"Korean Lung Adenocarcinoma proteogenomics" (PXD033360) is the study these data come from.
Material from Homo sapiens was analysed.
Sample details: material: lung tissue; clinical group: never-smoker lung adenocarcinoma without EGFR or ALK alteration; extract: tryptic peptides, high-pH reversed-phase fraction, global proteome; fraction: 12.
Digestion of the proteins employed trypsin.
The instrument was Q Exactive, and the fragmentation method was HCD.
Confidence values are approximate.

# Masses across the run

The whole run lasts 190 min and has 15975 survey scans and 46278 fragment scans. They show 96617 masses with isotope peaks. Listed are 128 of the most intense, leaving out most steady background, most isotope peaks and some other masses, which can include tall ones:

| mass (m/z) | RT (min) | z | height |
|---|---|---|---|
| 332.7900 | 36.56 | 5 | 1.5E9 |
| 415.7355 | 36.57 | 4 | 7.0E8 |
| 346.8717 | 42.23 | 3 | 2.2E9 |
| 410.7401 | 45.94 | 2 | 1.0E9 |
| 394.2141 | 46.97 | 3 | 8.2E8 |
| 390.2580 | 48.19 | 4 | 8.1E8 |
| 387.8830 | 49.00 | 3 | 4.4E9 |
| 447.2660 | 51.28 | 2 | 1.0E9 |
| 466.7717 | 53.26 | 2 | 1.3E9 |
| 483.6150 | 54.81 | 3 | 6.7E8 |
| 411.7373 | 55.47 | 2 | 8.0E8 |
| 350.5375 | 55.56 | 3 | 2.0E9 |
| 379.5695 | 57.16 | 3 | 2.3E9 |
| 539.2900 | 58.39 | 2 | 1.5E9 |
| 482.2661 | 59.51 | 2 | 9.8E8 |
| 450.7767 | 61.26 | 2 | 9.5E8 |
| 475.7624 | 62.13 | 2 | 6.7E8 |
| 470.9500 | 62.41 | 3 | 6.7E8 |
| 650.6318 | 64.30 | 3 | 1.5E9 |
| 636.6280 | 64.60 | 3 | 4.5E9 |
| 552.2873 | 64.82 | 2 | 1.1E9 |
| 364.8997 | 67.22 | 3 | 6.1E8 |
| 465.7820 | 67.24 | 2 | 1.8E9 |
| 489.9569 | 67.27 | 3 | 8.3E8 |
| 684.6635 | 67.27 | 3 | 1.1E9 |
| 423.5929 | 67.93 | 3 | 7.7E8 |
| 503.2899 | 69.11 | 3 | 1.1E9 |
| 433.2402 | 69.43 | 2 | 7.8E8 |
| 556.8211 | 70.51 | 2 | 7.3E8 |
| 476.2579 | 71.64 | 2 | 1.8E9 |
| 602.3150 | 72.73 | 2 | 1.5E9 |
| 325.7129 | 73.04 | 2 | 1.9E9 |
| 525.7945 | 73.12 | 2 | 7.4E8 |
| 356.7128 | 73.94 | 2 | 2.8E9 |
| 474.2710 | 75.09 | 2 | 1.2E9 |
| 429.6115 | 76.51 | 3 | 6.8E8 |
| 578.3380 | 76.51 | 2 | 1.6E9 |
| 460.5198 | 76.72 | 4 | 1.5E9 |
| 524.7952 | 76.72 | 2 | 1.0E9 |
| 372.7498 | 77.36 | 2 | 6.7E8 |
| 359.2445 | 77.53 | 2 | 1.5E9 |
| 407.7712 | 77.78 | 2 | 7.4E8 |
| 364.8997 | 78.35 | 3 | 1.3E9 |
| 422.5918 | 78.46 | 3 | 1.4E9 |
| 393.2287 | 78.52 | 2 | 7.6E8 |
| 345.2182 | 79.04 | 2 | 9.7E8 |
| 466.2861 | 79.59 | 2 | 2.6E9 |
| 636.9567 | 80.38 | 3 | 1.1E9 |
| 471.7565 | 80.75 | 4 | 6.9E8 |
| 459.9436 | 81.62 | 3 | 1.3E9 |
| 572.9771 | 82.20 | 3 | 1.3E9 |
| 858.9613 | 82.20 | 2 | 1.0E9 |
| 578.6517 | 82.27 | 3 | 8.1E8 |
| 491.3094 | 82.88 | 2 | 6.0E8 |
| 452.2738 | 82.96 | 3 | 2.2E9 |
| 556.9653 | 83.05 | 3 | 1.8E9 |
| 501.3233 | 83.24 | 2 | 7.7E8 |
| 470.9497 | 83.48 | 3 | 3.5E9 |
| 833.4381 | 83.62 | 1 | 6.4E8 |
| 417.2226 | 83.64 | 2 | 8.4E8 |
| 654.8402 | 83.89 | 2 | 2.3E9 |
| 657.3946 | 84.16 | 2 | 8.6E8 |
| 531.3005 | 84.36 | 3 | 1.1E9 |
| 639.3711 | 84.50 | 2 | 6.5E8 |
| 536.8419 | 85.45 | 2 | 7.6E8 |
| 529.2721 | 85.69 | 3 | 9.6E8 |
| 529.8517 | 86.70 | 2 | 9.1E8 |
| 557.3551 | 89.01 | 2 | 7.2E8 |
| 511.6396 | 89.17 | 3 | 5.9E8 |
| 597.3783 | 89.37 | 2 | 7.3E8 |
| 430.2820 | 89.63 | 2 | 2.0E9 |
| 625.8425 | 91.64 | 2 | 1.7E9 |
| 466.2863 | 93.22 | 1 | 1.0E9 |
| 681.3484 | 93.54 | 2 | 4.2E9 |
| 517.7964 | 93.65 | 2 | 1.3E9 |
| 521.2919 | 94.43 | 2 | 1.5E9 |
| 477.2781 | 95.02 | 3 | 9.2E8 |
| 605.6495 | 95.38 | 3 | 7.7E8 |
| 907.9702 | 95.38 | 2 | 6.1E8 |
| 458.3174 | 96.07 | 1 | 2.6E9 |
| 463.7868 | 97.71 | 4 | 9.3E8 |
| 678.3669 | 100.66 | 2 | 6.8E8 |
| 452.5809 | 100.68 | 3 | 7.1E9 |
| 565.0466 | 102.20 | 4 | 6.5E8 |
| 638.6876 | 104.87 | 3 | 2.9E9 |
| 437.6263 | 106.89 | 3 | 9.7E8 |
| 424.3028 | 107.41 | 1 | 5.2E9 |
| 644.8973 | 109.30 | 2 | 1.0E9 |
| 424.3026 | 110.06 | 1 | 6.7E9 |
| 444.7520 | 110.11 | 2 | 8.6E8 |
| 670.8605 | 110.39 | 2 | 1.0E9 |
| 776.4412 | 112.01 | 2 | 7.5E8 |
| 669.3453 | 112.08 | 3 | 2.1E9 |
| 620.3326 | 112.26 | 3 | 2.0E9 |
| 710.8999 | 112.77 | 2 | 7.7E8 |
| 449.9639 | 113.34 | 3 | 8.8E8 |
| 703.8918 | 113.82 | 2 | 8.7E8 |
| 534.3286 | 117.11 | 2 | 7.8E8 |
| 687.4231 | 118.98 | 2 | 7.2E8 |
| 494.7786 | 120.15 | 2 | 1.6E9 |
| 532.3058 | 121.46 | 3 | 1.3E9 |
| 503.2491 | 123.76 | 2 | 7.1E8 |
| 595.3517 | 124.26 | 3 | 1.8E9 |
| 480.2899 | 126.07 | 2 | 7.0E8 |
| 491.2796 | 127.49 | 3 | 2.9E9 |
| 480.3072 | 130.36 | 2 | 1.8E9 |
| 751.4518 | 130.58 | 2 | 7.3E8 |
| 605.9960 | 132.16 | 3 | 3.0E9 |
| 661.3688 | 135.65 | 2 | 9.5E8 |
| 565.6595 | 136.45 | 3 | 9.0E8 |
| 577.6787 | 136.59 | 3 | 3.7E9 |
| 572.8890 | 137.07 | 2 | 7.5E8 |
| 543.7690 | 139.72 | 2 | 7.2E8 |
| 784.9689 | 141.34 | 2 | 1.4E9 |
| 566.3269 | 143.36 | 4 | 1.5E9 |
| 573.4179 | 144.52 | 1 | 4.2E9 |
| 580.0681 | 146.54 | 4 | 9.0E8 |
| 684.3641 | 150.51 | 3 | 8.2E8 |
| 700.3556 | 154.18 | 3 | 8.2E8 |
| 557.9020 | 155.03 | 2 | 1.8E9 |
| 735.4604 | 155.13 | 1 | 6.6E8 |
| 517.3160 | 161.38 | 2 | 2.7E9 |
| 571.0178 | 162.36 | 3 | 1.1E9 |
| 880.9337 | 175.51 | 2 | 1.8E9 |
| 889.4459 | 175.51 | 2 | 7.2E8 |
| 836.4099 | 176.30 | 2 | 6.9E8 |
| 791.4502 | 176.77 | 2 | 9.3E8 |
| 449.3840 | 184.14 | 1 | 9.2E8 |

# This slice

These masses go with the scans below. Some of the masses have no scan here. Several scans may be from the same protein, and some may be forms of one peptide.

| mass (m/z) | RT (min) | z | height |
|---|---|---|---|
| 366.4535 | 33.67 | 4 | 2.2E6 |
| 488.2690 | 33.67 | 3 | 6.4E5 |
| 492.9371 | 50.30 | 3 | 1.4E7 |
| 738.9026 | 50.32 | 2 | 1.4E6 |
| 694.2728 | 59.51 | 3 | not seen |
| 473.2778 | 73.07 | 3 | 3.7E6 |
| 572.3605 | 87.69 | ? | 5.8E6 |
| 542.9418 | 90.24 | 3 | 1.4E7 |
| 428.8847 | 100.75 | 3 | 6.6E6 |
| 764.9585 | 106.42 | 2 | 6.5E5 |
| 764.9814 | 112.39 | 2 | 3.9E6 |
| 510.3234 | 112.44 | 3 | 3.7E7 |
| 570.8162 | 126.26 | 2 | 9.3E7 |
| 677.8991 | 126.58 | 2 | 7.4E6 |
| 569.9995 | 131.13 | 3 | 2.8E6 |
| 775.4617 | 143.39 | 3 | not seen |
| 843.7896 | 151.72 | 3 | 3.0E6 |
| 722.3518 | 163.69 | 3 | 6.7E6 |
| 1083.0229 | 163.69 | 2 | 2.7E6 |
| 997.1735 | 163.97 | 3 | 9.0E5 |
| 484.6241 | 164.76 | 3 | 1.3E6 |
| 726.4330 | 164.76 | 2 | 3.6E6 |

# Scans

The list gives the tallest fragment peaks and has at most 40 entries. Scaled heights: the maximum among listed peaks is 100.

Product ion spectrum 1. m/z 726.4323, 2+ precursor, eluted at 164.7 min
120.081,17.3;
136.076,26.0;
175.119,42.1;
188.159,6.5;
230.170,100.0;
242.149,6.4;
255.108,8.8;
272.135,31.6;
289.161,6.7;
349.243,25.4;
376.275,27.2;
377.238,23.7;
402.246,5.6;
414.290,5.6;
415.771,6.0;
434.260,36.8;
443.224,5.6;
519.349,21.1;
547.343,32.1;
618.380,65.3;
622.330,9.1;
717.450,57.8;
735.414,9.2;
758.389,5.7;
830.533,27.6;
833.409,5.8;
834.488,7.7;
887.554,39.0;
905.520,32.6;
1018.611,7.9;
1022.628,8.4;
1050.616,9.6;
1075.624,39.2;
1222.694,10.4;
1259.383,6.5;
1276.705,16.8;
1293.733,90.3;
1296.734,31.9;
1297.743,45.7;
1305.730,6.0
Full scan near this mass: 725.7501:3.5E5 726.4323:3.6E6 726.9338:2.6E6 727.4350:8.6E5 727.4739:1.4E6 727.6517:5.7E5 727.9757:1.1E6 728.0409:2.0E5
Hits:
#1 [+229.1629]-FGIAVLGYLNR	99%
Source protein: Integrin alpha-2 (ITGA2, P17301)
Interpreted peaks: imm(F) at 120.081 | imm(Y) at 136.076 | y1 at 175.119 | cleaved tag at 230.170 | internal GIA at 242.149 | y2-NH3 at 272.135 | y2 at 289.161 | a1 at 349.243 | b1 at 377.238 | y3 at 402.246 | b2 at 434.260 | a3 at 519.349 | b3 at 547.343 | b4 at 618.380 | y5 at 622.330 | b5 at 717.450 | y6 at 735.414 | b6 at 830.533 | y7 at 834.488 | b7 at 887.554 | y8 at 905.520 | y9 at 1018.611 | a8 at 1022.628 | b8 at 1050.616 | y10 at 1075.624

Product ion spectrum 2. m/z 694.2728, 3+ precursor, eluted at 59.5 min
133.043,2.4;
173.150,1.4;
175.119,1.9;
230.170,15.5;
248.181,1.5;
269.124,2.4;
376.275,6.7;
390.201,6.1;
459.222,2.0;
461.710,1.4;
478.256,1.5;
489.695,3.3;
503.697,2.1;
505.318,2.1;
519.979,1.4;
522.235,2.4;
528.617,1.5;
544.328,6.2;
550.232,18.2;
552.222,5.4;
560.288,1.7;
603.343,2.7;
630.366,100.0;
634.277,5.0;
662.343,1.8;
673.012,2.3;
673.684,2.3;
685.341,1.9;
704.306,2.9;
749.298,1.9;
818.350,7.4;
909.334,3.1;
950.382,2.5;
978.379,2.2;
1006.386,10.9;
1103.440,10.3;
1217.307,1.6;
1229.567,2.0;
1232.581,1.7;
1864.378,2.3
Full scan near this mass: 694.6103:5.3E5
Hits:
#1 [+229.1629]-C[+57.0215]C[+57.0215]PGNC[+57.0215]PPC[+57.0215]DQNC[+57.0215]GR	99%
Source protein: NF-X1-type zinc finger protein NFXL1 (NFXL1, Q6ZNB6)
Interpreted peaks: imm(C(cam)) at 133.043 | y1 at 175.119 | cleaved tag at 230.170 | internal PGN at 269.124 | b1 at 390.201 | y8++ at 503.697 | a2 at 522.235 | b2 at 550.232 | y9++ at 552.222 | y5 at 634.277 | b4 at 704.306 | y6 at 749.298 | b5 at 818.350 | y7 at 909.334 | a6 at 950.382 | b6 at 978.379 | y8 at 1006.386 | y9 at 1103.440

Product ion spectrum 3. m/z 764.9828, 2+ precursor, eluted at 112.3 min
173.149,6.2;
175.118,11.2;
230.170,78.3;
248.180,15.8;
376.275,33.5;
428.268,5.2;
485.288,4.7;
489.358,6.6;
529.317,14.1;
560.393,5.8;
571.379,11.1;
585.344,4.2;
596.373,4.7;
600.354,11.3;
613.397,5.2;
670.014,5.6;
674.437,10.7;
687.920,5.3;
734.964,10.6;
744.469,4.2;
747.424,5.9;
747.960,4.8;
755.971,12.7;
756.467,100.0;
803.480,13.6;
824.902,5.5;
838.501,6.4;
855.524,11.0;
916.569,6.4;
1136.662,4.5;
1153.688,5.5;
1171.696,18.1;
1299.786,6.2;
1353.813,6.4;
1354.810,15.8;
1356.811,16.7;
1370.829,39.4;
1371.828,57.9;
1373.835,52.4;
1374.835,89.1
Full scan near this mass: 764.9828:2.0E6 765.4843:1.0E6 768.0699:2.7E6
Hits:
#1 [+229.1629]-LNRIENALK[+229.1629]	99%
Source protein: Signal recognition particle subunit SRP72 (SRP72, O76094)
Interpreted peaks: cleaved tag at 230.170 | y1 at 376.275 | b5++ at 428.268 | b6++ at 485.288 | y2 at 489.358 | y3 at 560.393 | y8-NH3++ at 585.344 | b3-NH3 at 596.373 | b3 at 613.397 | y4 at 674.437 | p-H2O++ at 755.971 | p-NH3++ at 756.467 | y5 at 803.480 | b5-NH3 at 838.501 | b5 at 855.524 | y6 at 916.569 | b8-NH3 at 1136.662 | b8 at 1153.688

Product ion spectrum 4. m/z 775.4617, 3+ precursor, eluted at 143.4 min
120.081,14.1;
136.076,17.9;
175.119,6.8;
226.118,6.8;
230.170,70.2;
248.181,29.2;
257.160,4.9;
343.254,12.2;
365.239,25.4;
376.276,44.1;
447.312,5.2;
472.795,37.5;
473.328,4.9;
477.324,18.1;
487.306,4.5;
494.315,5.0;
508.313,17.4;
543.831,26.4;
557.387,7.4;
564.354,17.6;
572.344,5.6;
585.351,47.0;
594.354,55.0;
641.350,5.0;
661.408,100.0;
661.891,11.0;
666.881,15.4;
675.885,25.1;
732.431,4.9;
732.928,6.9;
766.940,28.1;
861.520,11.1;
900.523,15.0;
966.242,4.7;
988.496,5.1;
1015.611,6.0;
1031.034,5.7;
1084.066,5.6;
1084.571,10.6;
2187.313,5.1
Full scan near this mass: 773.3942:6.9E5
Hits:
#1 [+229.1629]-K[+229.1629]LEDAATYLSLPSTK[+229.1629]	98%
Source protein: Dedicator of cytokinesis protein 1 (DOCK1, Q14185)
Interpreted peaks: imm(Y) at 136.076 | cleaved tag at 230.170 | y1 at 376.276 | b4++ at 472.795 | y2 at 477.324 | b5++ at 508.313 | b6++ at 543.831 | y3 at 564.354 | b7-H2O++ at 585.351 | b7++ at 594.354 | y4 at 661.408 | b8-H2O++ at 666.881 | b8++ at 675.885 | b9++ at 732.431 | b9++ isotope at 732.928 | b10-H2O++ at 766.940 | y6 at 861.520 | b5 at 1015.611

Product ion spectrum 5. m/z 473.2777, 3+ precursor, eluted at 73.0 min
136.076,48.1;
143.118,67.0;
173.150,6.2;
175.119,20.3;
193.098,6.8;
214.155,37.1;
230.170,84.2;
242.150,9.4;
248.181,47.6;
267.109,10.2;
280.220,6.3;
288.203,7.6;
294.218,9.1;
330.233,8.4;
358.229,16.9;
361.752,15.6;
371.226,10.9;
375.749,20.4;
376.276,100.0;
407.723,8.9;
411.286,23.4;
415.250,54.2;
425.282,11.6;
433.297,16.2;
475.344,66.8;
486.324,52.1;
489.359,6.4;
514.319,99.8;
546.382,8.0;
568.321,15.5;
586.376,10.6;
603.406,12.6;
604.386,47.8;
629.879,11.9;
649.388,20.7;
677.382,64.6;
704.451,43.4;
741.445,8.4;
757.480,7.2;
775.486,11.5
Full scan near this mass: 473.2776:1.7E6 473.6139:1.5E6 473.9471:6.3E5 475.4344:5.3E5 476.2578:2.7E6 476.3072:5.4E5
Hits:
#1 [+229.1629]-GAGVYHEVK[+229.1629]	99%
Source protein: Cartilage intermediate layer protein 2 (CILP2, Q8IUL8)
Interpreted peaks: imm(Y) at 136.076 | cleaved tag at 230.170 | internal HE at 267.109 | a2 at 330.233 | b2 at 358.229 | y4++ at 371.226 | y1 at 376.276 | b6++ at 407.723 | b3 at 415.250 | y2 at 475.344 | a4 at 486.324 | b4 at 514.319 | y3-H2O at 586.376 | y3 at 604.386 | a5 at 649.388 | b5 at 677.382 | y4 at 741.445

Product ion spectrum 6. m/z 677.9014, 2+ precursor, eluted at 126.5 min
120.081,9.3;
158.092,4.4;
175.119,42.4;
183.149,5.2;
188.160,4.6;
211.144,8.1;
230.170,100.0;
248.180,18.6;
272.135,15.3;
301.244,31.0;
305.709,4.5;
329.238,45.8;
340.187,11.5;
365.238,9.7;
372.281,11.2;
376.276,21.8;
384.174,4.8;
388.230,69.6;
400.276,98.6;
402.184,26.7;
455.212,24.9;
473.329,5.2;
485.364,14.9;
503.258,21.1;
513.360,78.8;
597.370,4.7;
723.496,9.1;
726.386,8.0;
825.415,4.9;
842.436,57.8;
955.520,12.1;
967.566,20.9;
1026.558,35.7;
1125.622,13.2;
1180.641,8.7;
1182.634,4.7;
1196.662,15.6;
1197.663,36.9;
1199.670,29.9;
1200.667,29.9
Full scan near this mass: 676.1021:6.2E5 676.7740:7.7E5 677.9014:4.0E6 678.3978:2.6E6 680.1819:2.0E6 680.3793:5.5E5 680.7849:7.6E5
Hits:
#1 [+229.1629]-VAIPIEDVNR	99%
Source protein: Dedicator of cytokinesis protein 1 (DOCK1, Q14185)
Interpreted peaks: y1-NH3 at 158.092 | y1 at 175.119 | internal IP-CO at 183.149 | internal IP at 211.144 | cleaved tag at 230.170 | y2-NH3 at 272.135 | a1 at 301.244 | b1 at 329.238 | internal PIE at 340.187 | a2 at 372.281 | y3 at 388.230 | b2 at 400.276 | internal PIED at 455.212 | a3 at 485.364 | y4 at 503.258 | b3 at 513.360 | b5 at 723.496 | y7-NH3 at 825.415 | y7 at 842.436 | y8 at 955.520 | b7 at 967.566 | y9 at 1026.558

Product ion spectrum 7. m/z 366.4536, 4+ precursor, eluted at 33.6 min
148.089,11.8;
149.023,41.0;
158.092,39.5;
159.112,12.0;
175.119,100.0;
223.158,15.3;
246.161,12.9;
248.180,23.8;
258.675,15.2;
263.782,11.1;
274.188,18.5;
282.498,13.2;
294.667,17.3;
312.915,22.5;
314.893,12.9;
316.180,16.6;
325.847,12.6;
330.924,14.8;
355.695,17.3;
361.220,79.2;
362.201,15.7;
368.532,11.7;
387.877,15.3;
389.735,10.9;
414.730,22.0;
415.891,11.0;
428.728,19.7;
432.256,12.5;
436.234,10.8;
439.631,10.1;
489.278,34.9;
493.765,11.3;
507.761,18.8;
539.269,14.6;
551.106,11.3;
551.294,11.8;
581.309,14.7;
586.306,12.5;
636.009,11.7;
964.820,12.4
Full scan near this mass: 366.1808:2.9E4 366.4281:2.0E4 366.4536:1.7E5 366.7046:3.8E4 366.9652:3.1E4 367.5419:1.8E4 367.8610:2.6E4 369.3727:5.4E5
Hits:
#1 [+229.1629]-RSDRETGASVR	99%
Source protein: Nuclear valosin-containing protein-like (NVL, O15381)
Interpreted peaks: y1-NH3 at 158.092 | y1 at 175.119 | y2 at 274.188 | b3++ at 294.667 | y3 at 361.220 | p-NH3++++ at 362.201 | b5-NH3++ at 428.728 | y4 at 432.256 | y5 at 489.278 | b7-NH3++ at 507.761 | y10++ at 539.269 | b9-H2O++ at 586.306

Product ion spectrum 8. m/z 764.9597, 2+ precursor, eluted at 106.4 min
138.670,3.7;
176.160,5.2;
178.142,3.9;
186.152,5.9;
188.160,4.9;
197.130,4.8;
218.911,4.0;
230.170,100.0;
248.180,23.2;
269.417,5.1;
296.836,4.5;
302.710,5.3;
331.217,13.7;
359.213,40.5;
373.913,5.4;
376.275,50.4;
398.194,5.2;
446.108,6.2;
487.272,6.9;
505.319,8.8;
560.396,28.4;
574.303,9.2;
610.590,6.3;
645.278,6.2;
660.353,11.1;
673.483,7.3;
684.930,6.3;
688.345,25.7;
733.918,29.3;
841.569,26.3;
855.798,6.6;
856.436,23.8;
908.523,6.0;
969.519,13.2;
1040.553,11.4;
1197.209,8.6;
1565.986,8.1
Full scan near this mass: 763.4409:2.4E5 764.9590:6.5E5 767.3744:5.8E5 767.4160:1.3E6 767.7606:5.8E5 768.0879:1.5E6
Hits:
#1 [+229.1629]-EQSNPALAIK[+229.1629]	99%
Source protein: Cyclin-dependent kinase 7 (CDK7, P50613)
Interpreted peaks: cleaved tag at 230.170 | a1 at 331.217 | b1 at 359.213 | y1 at 376.275 | b2 at 487.272 | y3 at 560.396 | b3 at 574.303 | a4 at 660.353 | y4 at 673.483 | b4 at 688.345 | y6 at 841.569 | b6 at 856.436 | b7 at 969.519 | b8 at 1040.553

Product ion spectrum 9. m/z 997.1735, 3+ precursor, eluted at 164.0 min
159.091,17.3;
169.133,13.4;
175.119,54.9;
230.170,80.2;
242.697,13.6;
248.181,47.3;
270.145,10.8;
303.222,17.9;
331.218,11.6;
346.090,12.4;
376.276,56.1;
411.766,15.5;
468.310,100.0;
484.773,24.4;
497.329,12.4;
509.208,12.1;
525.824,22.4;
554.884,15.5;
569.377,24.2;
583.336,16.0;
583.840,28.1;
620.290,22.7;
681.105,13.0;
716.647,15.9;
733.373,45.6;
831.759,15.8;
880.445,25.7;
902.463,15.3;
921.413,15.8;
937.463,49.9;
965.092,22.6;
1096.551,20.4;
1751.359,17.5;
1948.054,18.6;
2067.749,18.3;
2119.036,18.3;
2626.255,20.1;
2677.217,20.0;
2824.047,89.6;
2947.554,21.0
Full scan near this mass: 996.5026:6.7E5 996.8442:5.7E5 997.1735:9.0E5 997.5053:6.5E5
Hits:
#1 [+229.1629]-TC[+57.0215]EIFGWC[+57.0215]PVEVDDDIPRPALLR via the M+2 peak	99%
Source protein: P2X purinoceptor 1 (P2RX1, P51575)
Interpreted peaks: imm(W) at 159.091 | y1 at 175.119 | cleaved tag at 230.170 | a1 at 303.222 | b1 at 331.218 | internal DDD at 346.090 | y7++ at 411.766 | y8++ at 468.310 | y9++ at 525.824 | y5 at 569.377 | y10++ at 583.336 | y10++ isotope at 583.840 | b3 at 620.290 | b4 at 733.373 | b5 at 880.445 | b6 at 937.463

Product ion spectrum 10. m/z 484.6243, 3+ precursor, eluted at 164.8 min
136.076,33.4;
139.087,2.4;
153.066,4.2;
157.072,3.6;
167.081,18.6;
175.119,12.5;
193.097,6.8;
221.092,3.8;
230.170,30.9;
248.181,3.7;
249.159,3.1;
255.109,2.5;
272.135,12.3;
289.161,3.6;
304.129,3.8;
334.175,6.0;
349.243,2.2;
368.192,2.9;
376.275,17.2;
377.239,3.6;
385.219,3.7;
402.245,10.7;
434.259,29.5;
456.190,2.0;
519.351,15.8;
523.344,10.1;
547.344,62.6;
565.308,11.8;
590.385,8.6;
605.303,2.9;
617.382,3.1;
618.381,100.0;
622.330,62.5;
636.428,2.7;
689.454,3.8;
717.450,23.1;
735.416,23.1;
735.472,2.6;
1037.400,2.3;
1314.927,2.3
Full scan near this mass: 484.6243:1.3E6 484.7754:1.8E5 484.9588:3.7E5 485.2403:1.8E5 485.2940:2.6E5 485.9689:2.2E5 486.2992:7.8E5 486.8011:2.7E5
Same neutral mass as scan 1, at another charge and at about the same time. Shared peaks include that scan's b3, b4, b5, y1, y2, y3, y5 and y6.
Hits:
#1 [+229.1629]-FGIAVLGYLNR	99%
Source protein: Integrin alpha-2 (ITGA2, P17301)
Interpreted peaks: imm(Y) at 136.076 | y1 at 175.119 | internal GY-CO at 193.097 | internal GY at 221.092 | cleaved tag at 230.170 | y2-NH3 at 272.135 | y2 at 289.161 | internal LGY at 334.175 | a1 at 349.243 | b1 at 377.239 | y3-NH3 at 385.219 | y3 at 402.245 | b2 at 434.259 | a3 at 519.351 | b3 at 547.344 | y4 at 565.308 | a4 at 590.385 | y5-NH3 at 605.303 | b4 at 618.381 | y5 at 622.330 | a5 at 689.454 | b5 at 717.450 | y6 at 735.416

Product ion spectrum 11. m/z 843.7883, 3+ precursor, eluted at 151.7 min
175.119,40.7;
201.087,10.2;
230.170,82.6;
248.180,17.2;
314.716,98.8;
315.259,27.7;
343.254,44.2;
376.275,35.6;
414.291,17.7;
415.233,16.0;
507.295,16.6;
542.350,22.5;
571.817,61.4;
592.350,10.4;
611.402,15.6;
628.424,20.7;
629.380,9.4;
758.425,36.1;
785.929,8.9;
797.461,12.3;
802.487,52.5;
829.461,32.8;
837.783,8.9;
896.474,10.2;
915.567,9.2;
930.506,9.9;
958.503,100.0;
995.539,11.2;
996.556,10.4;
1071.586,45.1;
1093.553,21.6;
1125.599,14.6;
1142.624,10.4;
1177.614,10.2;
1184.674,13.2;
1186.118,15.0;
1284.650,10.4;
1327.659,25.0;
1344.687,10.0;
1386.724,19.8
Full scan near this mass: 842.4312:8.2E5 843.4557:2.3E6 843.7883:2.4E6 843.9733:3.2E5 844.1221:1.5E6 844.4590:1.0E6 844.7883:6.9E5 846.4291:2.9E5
Hits:
#1 [+229.1629]-IAQSEAELISDEAQADLALRR via the M+1 peak	99%
Source protein: Unconventional myosin-VI (MYO6, Q9UM54)
Interpreted peaks: y1 at 175.119 | internal EA at 201.087 | cleaved tag at 230.170 | y5++ at 314.716 | a1 at 315.259 | b1 at 343.254 | b2 at 414.291 | y9++ at 507.295 | b3 at 542.350 | y10++ at 571.817 | y5-NH3 at 611.402 | y5 at 628.424 | b4 at 629.380 | b5 at 758.425 | y14++ at 785.929 | y7-NH3 at 797.461 | b6 at 829.461 | p-NH3+++ at 837.783 | a7 at 930.506 | b7 at 958.503 | y9-NH3 at 996.556 | b8 at 1071.586 | y20++ at 1093.553 | y10-NH3 at 1125.599 | y10 at 1142.624 | b20++ at 1177.614 | b9 at 1184.674 | y12-NH3 at 1327.659 | y12 at 1344.687 | b11 at 1386.724

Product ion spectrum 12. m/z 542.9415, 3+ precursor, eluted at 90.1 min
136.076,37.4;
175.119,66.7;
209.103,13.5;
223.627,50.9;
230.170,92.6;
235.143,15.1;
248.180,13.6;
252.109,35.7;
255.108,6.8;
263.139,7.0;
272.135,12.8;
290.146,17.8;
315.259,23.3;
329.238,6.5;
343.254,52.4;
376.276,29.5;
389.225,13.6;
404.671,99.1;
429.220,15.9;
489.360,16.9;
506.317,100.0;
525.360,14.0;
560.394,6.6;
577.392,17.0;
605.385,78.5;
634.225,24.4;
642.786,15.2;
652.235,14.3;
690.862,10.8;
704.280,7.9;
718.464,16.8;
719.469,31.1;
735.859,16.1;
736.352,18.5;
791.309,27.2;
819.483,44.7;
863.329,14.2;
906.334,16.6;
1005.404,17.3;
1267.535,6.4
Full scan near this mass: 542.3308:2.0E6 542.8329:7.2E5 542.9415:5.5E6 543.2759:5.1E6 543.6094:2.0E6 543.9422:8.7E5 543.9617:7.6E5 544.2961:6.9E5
Hits:
#1 [+229.1629]-IYVVDSC[+57.0215]DRDR	99%
Source protein: ADP-ribosylation factor-like protein 1 (ARL1, P40616)
Interpreted peaks: imm(Y) at 136.076 | y1 at 175.119 | y3++ at 223.627 | cleaved tag at 230.170 | internal YV-CO at 235.143 | internal YV at 263.139 | y2-H2O at 272.135 | y2 at 290.146 | a1 at 315.259 | b1 at 343.254 | y6++ at 404.671 | y3-NH3 at 429.220 | b2 at 506.317 | a3 at 577.392 | b3 at 605.385 | y10++ at 642.786 | y5-NH3 at 704.280 | y6-NH3 at 791.309 | b5 at 819.483 | y7-NH3 at 906.334 | y8-NH3 at 1005.404 | y10-NH3 at 1267.535

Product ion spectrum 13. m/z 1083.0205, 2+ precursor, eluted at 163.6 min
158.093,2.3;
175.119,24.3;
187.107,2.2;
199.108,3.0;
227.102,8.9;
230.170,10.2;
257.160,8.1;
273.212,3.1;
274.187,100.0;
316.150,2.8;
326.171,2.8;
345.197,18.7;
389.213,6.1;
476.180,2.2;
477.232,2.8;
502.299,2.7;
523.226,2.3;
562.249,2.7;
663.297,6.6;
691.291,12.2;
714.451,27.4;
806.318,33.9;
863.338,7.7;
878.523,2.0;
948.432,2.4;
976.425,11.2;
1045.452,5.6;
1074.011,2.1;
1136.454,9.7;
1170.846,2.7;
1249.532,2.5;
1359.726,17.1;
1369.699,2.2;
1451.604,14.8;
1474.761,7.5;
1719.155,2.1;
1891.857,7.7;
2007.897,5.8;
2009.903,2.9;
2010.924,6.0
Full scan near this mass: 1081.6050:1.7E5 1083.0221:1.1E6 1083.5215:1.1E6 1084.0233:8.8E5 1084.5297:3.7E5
Hits:
#1 [+229.1629]-DC[+57.0215]GEDGLC[+57.0215]ISDLVLDVR	99%
Source protein: Integrin alpha-2 (ITGA2, P17301)
Interpreted peaks: y1-NH3 at 158.093 | y1 at 175.119 | cleaved tag at 230.170 | y2-NH3 at 257.160 | y2 at 274.187 | internal ISD at 316.150 | b1 at 345.197 | y3 at 389.213 | internal C[+57.0215]ISD at 476.180 | a2 at 477.232 | y4 at 502.299 | b3 at 562.249 | a4 at 663.297 | b4 at 691.291 | y6 at 714.451 | b5 at 806.318 | b6 at 863.338 | a7 at 948.432 | b7 at 976.425 | p-H2O++ at 1074.011 | b8 at 1136.454 | b9 at 1249.532 | y12 at 1359.726 | b11 at 1451.604 | y13 at 1474.761 | b15 at 1891.857

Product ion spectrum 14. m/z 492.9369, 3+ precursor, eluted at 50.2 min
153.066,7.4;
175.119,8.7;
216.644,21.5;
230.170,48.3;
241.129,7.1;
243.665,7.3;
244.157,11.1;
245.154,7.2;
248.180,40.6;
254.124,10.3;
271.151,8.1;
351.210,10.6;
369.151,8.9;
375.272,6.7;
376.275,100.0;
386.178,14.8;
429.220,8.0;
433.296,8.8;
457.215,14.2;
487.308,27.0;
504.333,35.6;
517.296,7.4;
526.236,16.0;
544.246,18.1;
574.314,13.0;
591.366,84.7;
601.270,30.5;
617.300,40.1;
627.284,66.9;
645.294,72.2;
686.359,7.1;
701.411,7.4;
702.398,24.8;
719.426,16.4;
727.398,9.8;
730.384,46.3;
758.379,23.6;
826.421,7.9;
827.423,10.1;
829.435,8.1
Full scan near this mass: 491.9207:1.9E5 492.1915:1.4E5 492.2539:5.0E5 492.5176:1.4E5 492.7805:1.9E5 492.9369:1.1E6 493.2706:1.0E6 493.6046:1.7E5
Hits:
#1 NRDASTLQSQK[+229.1629]	99%
Source protein: High mobility group nucleosome-binding domain-containing protein 4 (HMGN4, O00479)
Interpreted peaks: cleaved tag at 230.170 | y2-NH3++ at 244.157 | b2-NH3 at 254.124 | b2 at 271.151 | y4-H2O++ at 351.210 | b3-NH3 at 369.151 | y1 at 376.275 | b3 at 386.178 | a4 at 429.220 | b4 at 457.215 | y2-NH3 at 487.308 | y2 at 504.333 | b5-H2O at 526.236 | b5 at 544.246 | y3 at 591.366 | a6 at 617.300 | b6-H2O at 627.284 | b6 at 645.294 | y4-H2O at 701.411 | y4-NH3 at 702.398 | y4 at 719.426 | a7 at 730.384 | b7 at 758.379

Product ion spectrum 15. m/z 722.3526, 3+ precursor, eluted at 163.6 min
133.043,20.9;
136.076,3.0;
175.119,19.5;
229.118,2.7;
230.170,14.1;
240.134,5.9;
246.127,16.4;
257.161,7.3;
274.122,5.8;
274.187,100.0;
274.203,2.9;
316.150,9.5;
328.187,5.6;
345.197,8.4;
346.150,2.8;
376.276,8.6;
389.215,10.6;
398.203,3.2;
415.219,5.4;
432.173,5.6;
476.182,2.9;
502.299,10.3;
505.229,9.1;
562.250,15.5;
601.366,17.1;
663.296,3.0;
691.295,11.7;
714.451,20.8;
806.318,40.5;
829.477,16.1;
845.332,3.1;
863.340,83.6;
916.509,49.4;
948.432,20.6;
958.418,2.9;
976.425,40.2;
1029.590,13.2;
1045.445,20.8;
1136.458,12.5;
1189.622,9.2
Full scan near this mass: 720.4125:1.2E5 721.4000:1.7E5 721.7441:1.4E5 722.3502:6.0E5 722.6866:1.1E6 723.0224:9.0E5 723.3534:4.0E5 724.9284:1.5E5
The same neutral mass as scan 13, at another charge and at about the same time. The peaks in common include that scan's b6, b7, b8, y1, y2, y3, y4 and y6.
Hits:
#1 [+229.1629]-DC[+57.0215]GEDGLC[+57.0215]ISDLVLDVR	99%
Source protein: Integrin alpha-2 (ITGA2, P17301)
Interpreted peaks: imm(C(cam)) at 133.043 | y1 at 175.119 | internal DL at 229.118 | cleaved tag at 230.170 | internal LC[+57.0215]-CO at 246.127 | y2-NH3 at 257.161 | internal LC[+57.0215] at 274.122 | y2 at 274.187 | internal ISD at 316.150 | internal DLV at 328.187 | b1 at 345.197 | y3 at 389.215 | internal SDLV at 415.219 | internal C[+57.0215]ISD at 476.182 | y4 at 502.299 | b2 at 505.229 | b3 at 562.250 | y5 at 601.366 | a4 at 663.296 | b4 at 691.295 | y6 at 714.451 | b5 at 806.318 | y7 at 829.477 | b6-H2O at 845.332 | b6 at 863.340 | y8 at 916.509 | a7 at 948.432 | b7-H2O at 958.418 | b7 at 976.425 | y9 at 1029.590 | b8 at 1136.458 | y10 at 1189.622

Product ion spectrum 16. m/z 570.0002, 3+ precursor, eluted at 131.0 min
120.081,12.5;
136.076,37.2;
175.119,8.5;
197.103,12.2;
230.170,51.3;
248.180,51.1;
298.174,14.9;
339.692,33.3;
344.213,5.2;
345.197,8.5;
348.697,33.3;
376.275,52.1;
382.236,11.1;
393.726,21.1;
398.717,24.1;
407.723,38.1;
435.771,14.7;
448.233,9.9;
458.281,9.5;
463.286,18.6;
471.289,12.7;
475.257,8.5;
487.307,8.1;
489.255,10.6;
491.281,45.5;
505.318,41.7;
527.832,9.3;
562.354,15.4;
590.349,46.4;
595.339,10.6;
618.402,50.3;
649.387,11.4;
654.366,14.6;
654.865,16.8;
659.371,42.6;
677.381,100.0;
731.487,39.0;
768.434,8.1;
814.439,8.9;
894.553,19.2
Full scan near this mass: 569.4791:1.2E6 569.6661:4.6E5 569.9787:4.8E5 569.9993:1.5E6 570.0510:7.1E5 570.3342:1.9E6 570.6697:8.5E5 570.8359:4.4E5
Hits:
#1 [+229.1629]-GGFVSHYLLEK[+229.1629]	99%
Source protein: Unconventional myosin-VI (MYO6, Q9UM54)
Interpreted peaks: imm(F) at 120.081 | imm(Y) at 136.076 | cleaved tag at 230.170 | b2 at 344.213 | y1 at 376.275 | b6-H2O++ at 398.717 | b6++ at 407.723 | a3 at 463.286 | y2-H2O at 487.307 | b7++ at 489.255 | b3 at 491.281 | y2 at 505.318 | a4 at 562.354 | b4 at 590.349 | y3 at 618.402 | a5 at 649.387 | b5-H2O at 659.371 | b5 at 677.381 | y4 at 731.487 | b6 at 814.439 | y5 at 894.553

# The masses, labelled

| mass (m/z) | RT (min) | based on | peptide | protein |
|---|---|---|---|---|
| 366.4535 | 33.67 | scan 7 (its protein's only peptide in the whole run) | [+229.1629]-RSDRETGASVR | NVL (rests on one peptide) |
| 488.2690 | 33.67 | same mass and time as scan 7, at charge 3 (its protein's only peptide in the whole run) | [+229.1629]-RSDRETGASVR | NVL (rests on one peptide) |
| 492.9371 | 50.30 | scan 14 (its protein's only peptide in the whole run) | NRDASTLQSQK[+229.1629] | HMGN4 (rests on one peptide) |
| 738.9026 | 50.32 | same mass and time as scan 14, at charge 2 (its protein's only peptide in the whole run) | NRDASTLQSQK[+229.1629] | HMGN4 (rests on one peptide) |
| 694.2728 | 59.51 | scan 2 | [+229.1629]-C[+57.0215]C[+57.0215]PGNC[+57.0215]PPC[+57.0215]DQNC[+57.0215]GR | NFXL1 |
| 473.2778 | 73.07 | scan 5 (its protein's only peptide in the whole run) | [+229.1629]-GAGVYHEVK[+229.1629] | CILP2 (rests on one peptide) |
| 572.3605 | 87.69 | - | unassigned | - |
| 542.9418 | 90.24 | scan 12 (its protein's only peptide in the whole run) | [+229.1629]-IYVVDSC[+57.0215]DRDR | ARL1 (rests on one peptide) |
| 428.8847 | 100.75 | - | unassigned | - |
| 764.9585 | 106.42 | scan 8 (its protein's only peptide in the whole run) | [+229.1629]-EQSNPALAIK[+229.1629] | CDK7 (rests on one peptide) |
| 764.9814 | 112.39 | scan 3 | [+229.1629]-LNRIENALK[+229.1629] | SRP72 |
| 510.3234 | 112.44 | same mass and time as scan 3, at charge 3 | [+229.1629]-LNRIENALK[+229.1629] | SRP72 |
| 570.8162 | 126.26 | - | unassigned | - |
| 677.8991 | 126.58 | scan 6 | [+229.1629]-VAIPIEDVNR | DOCK1 |
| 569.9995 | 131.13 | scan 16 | [+229.1629]-GGFVSHYLLEK[+229.1629] | MYO6 |
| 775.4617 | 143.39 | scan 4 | [+229.1629]-K[+229.1629]LEDAATYLSLPSTK[+229.1629] | DOCK1 |
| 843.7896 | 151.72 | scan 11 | [+229.1629]-IAQSEAELISDEAQADLALRR via the M+1 peak | MYO6 |
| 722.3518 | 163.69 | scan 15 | [+229.1629]-DC[+57.0215]GEDGLC[+57.0215]ISDLVLDVR | ITGA2 |
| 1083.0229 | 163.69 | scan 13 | [+229.1629]-DC[+57.0215]GEDGLC[+57.0215]ISDLVLDVR | ITGA2 |
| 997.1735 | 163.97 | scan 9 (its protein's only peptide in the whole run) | [+229.1629]-TC[+57.0215]EIFGWC[+57.0215]PVEVDDDIPRPALLR via the M+2 peak | P2RX1 (rests on one peptide) |
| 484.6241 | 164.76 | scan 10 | [+229.1629]-FGIAVLGYLNR | ITGA2 |
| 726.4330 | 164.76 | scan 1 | [+229.1629]-FGIAVLGYLNR | ITGA2 |

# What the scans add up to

- Scans 1, 10, 13 and 15: 2 peptides of Integrin alpha-2 (ITGA2, P17301). These scans cover residues 307-317 and 788-804 of its 1181 residues.
- Scans 4 and 6: 2 peptides of Dedicator of cytokinesis protein 1 (DOCK1, Q14185). These scans cover residues 497-506 and 560-574 of its 1865 residues.
- Scans 11 and 16: 2 peptides of Unconventional myosin-VI (MYO6, Q9UM54). These scans cover residues 222-232 and 1016-1036 of its 1294 residues.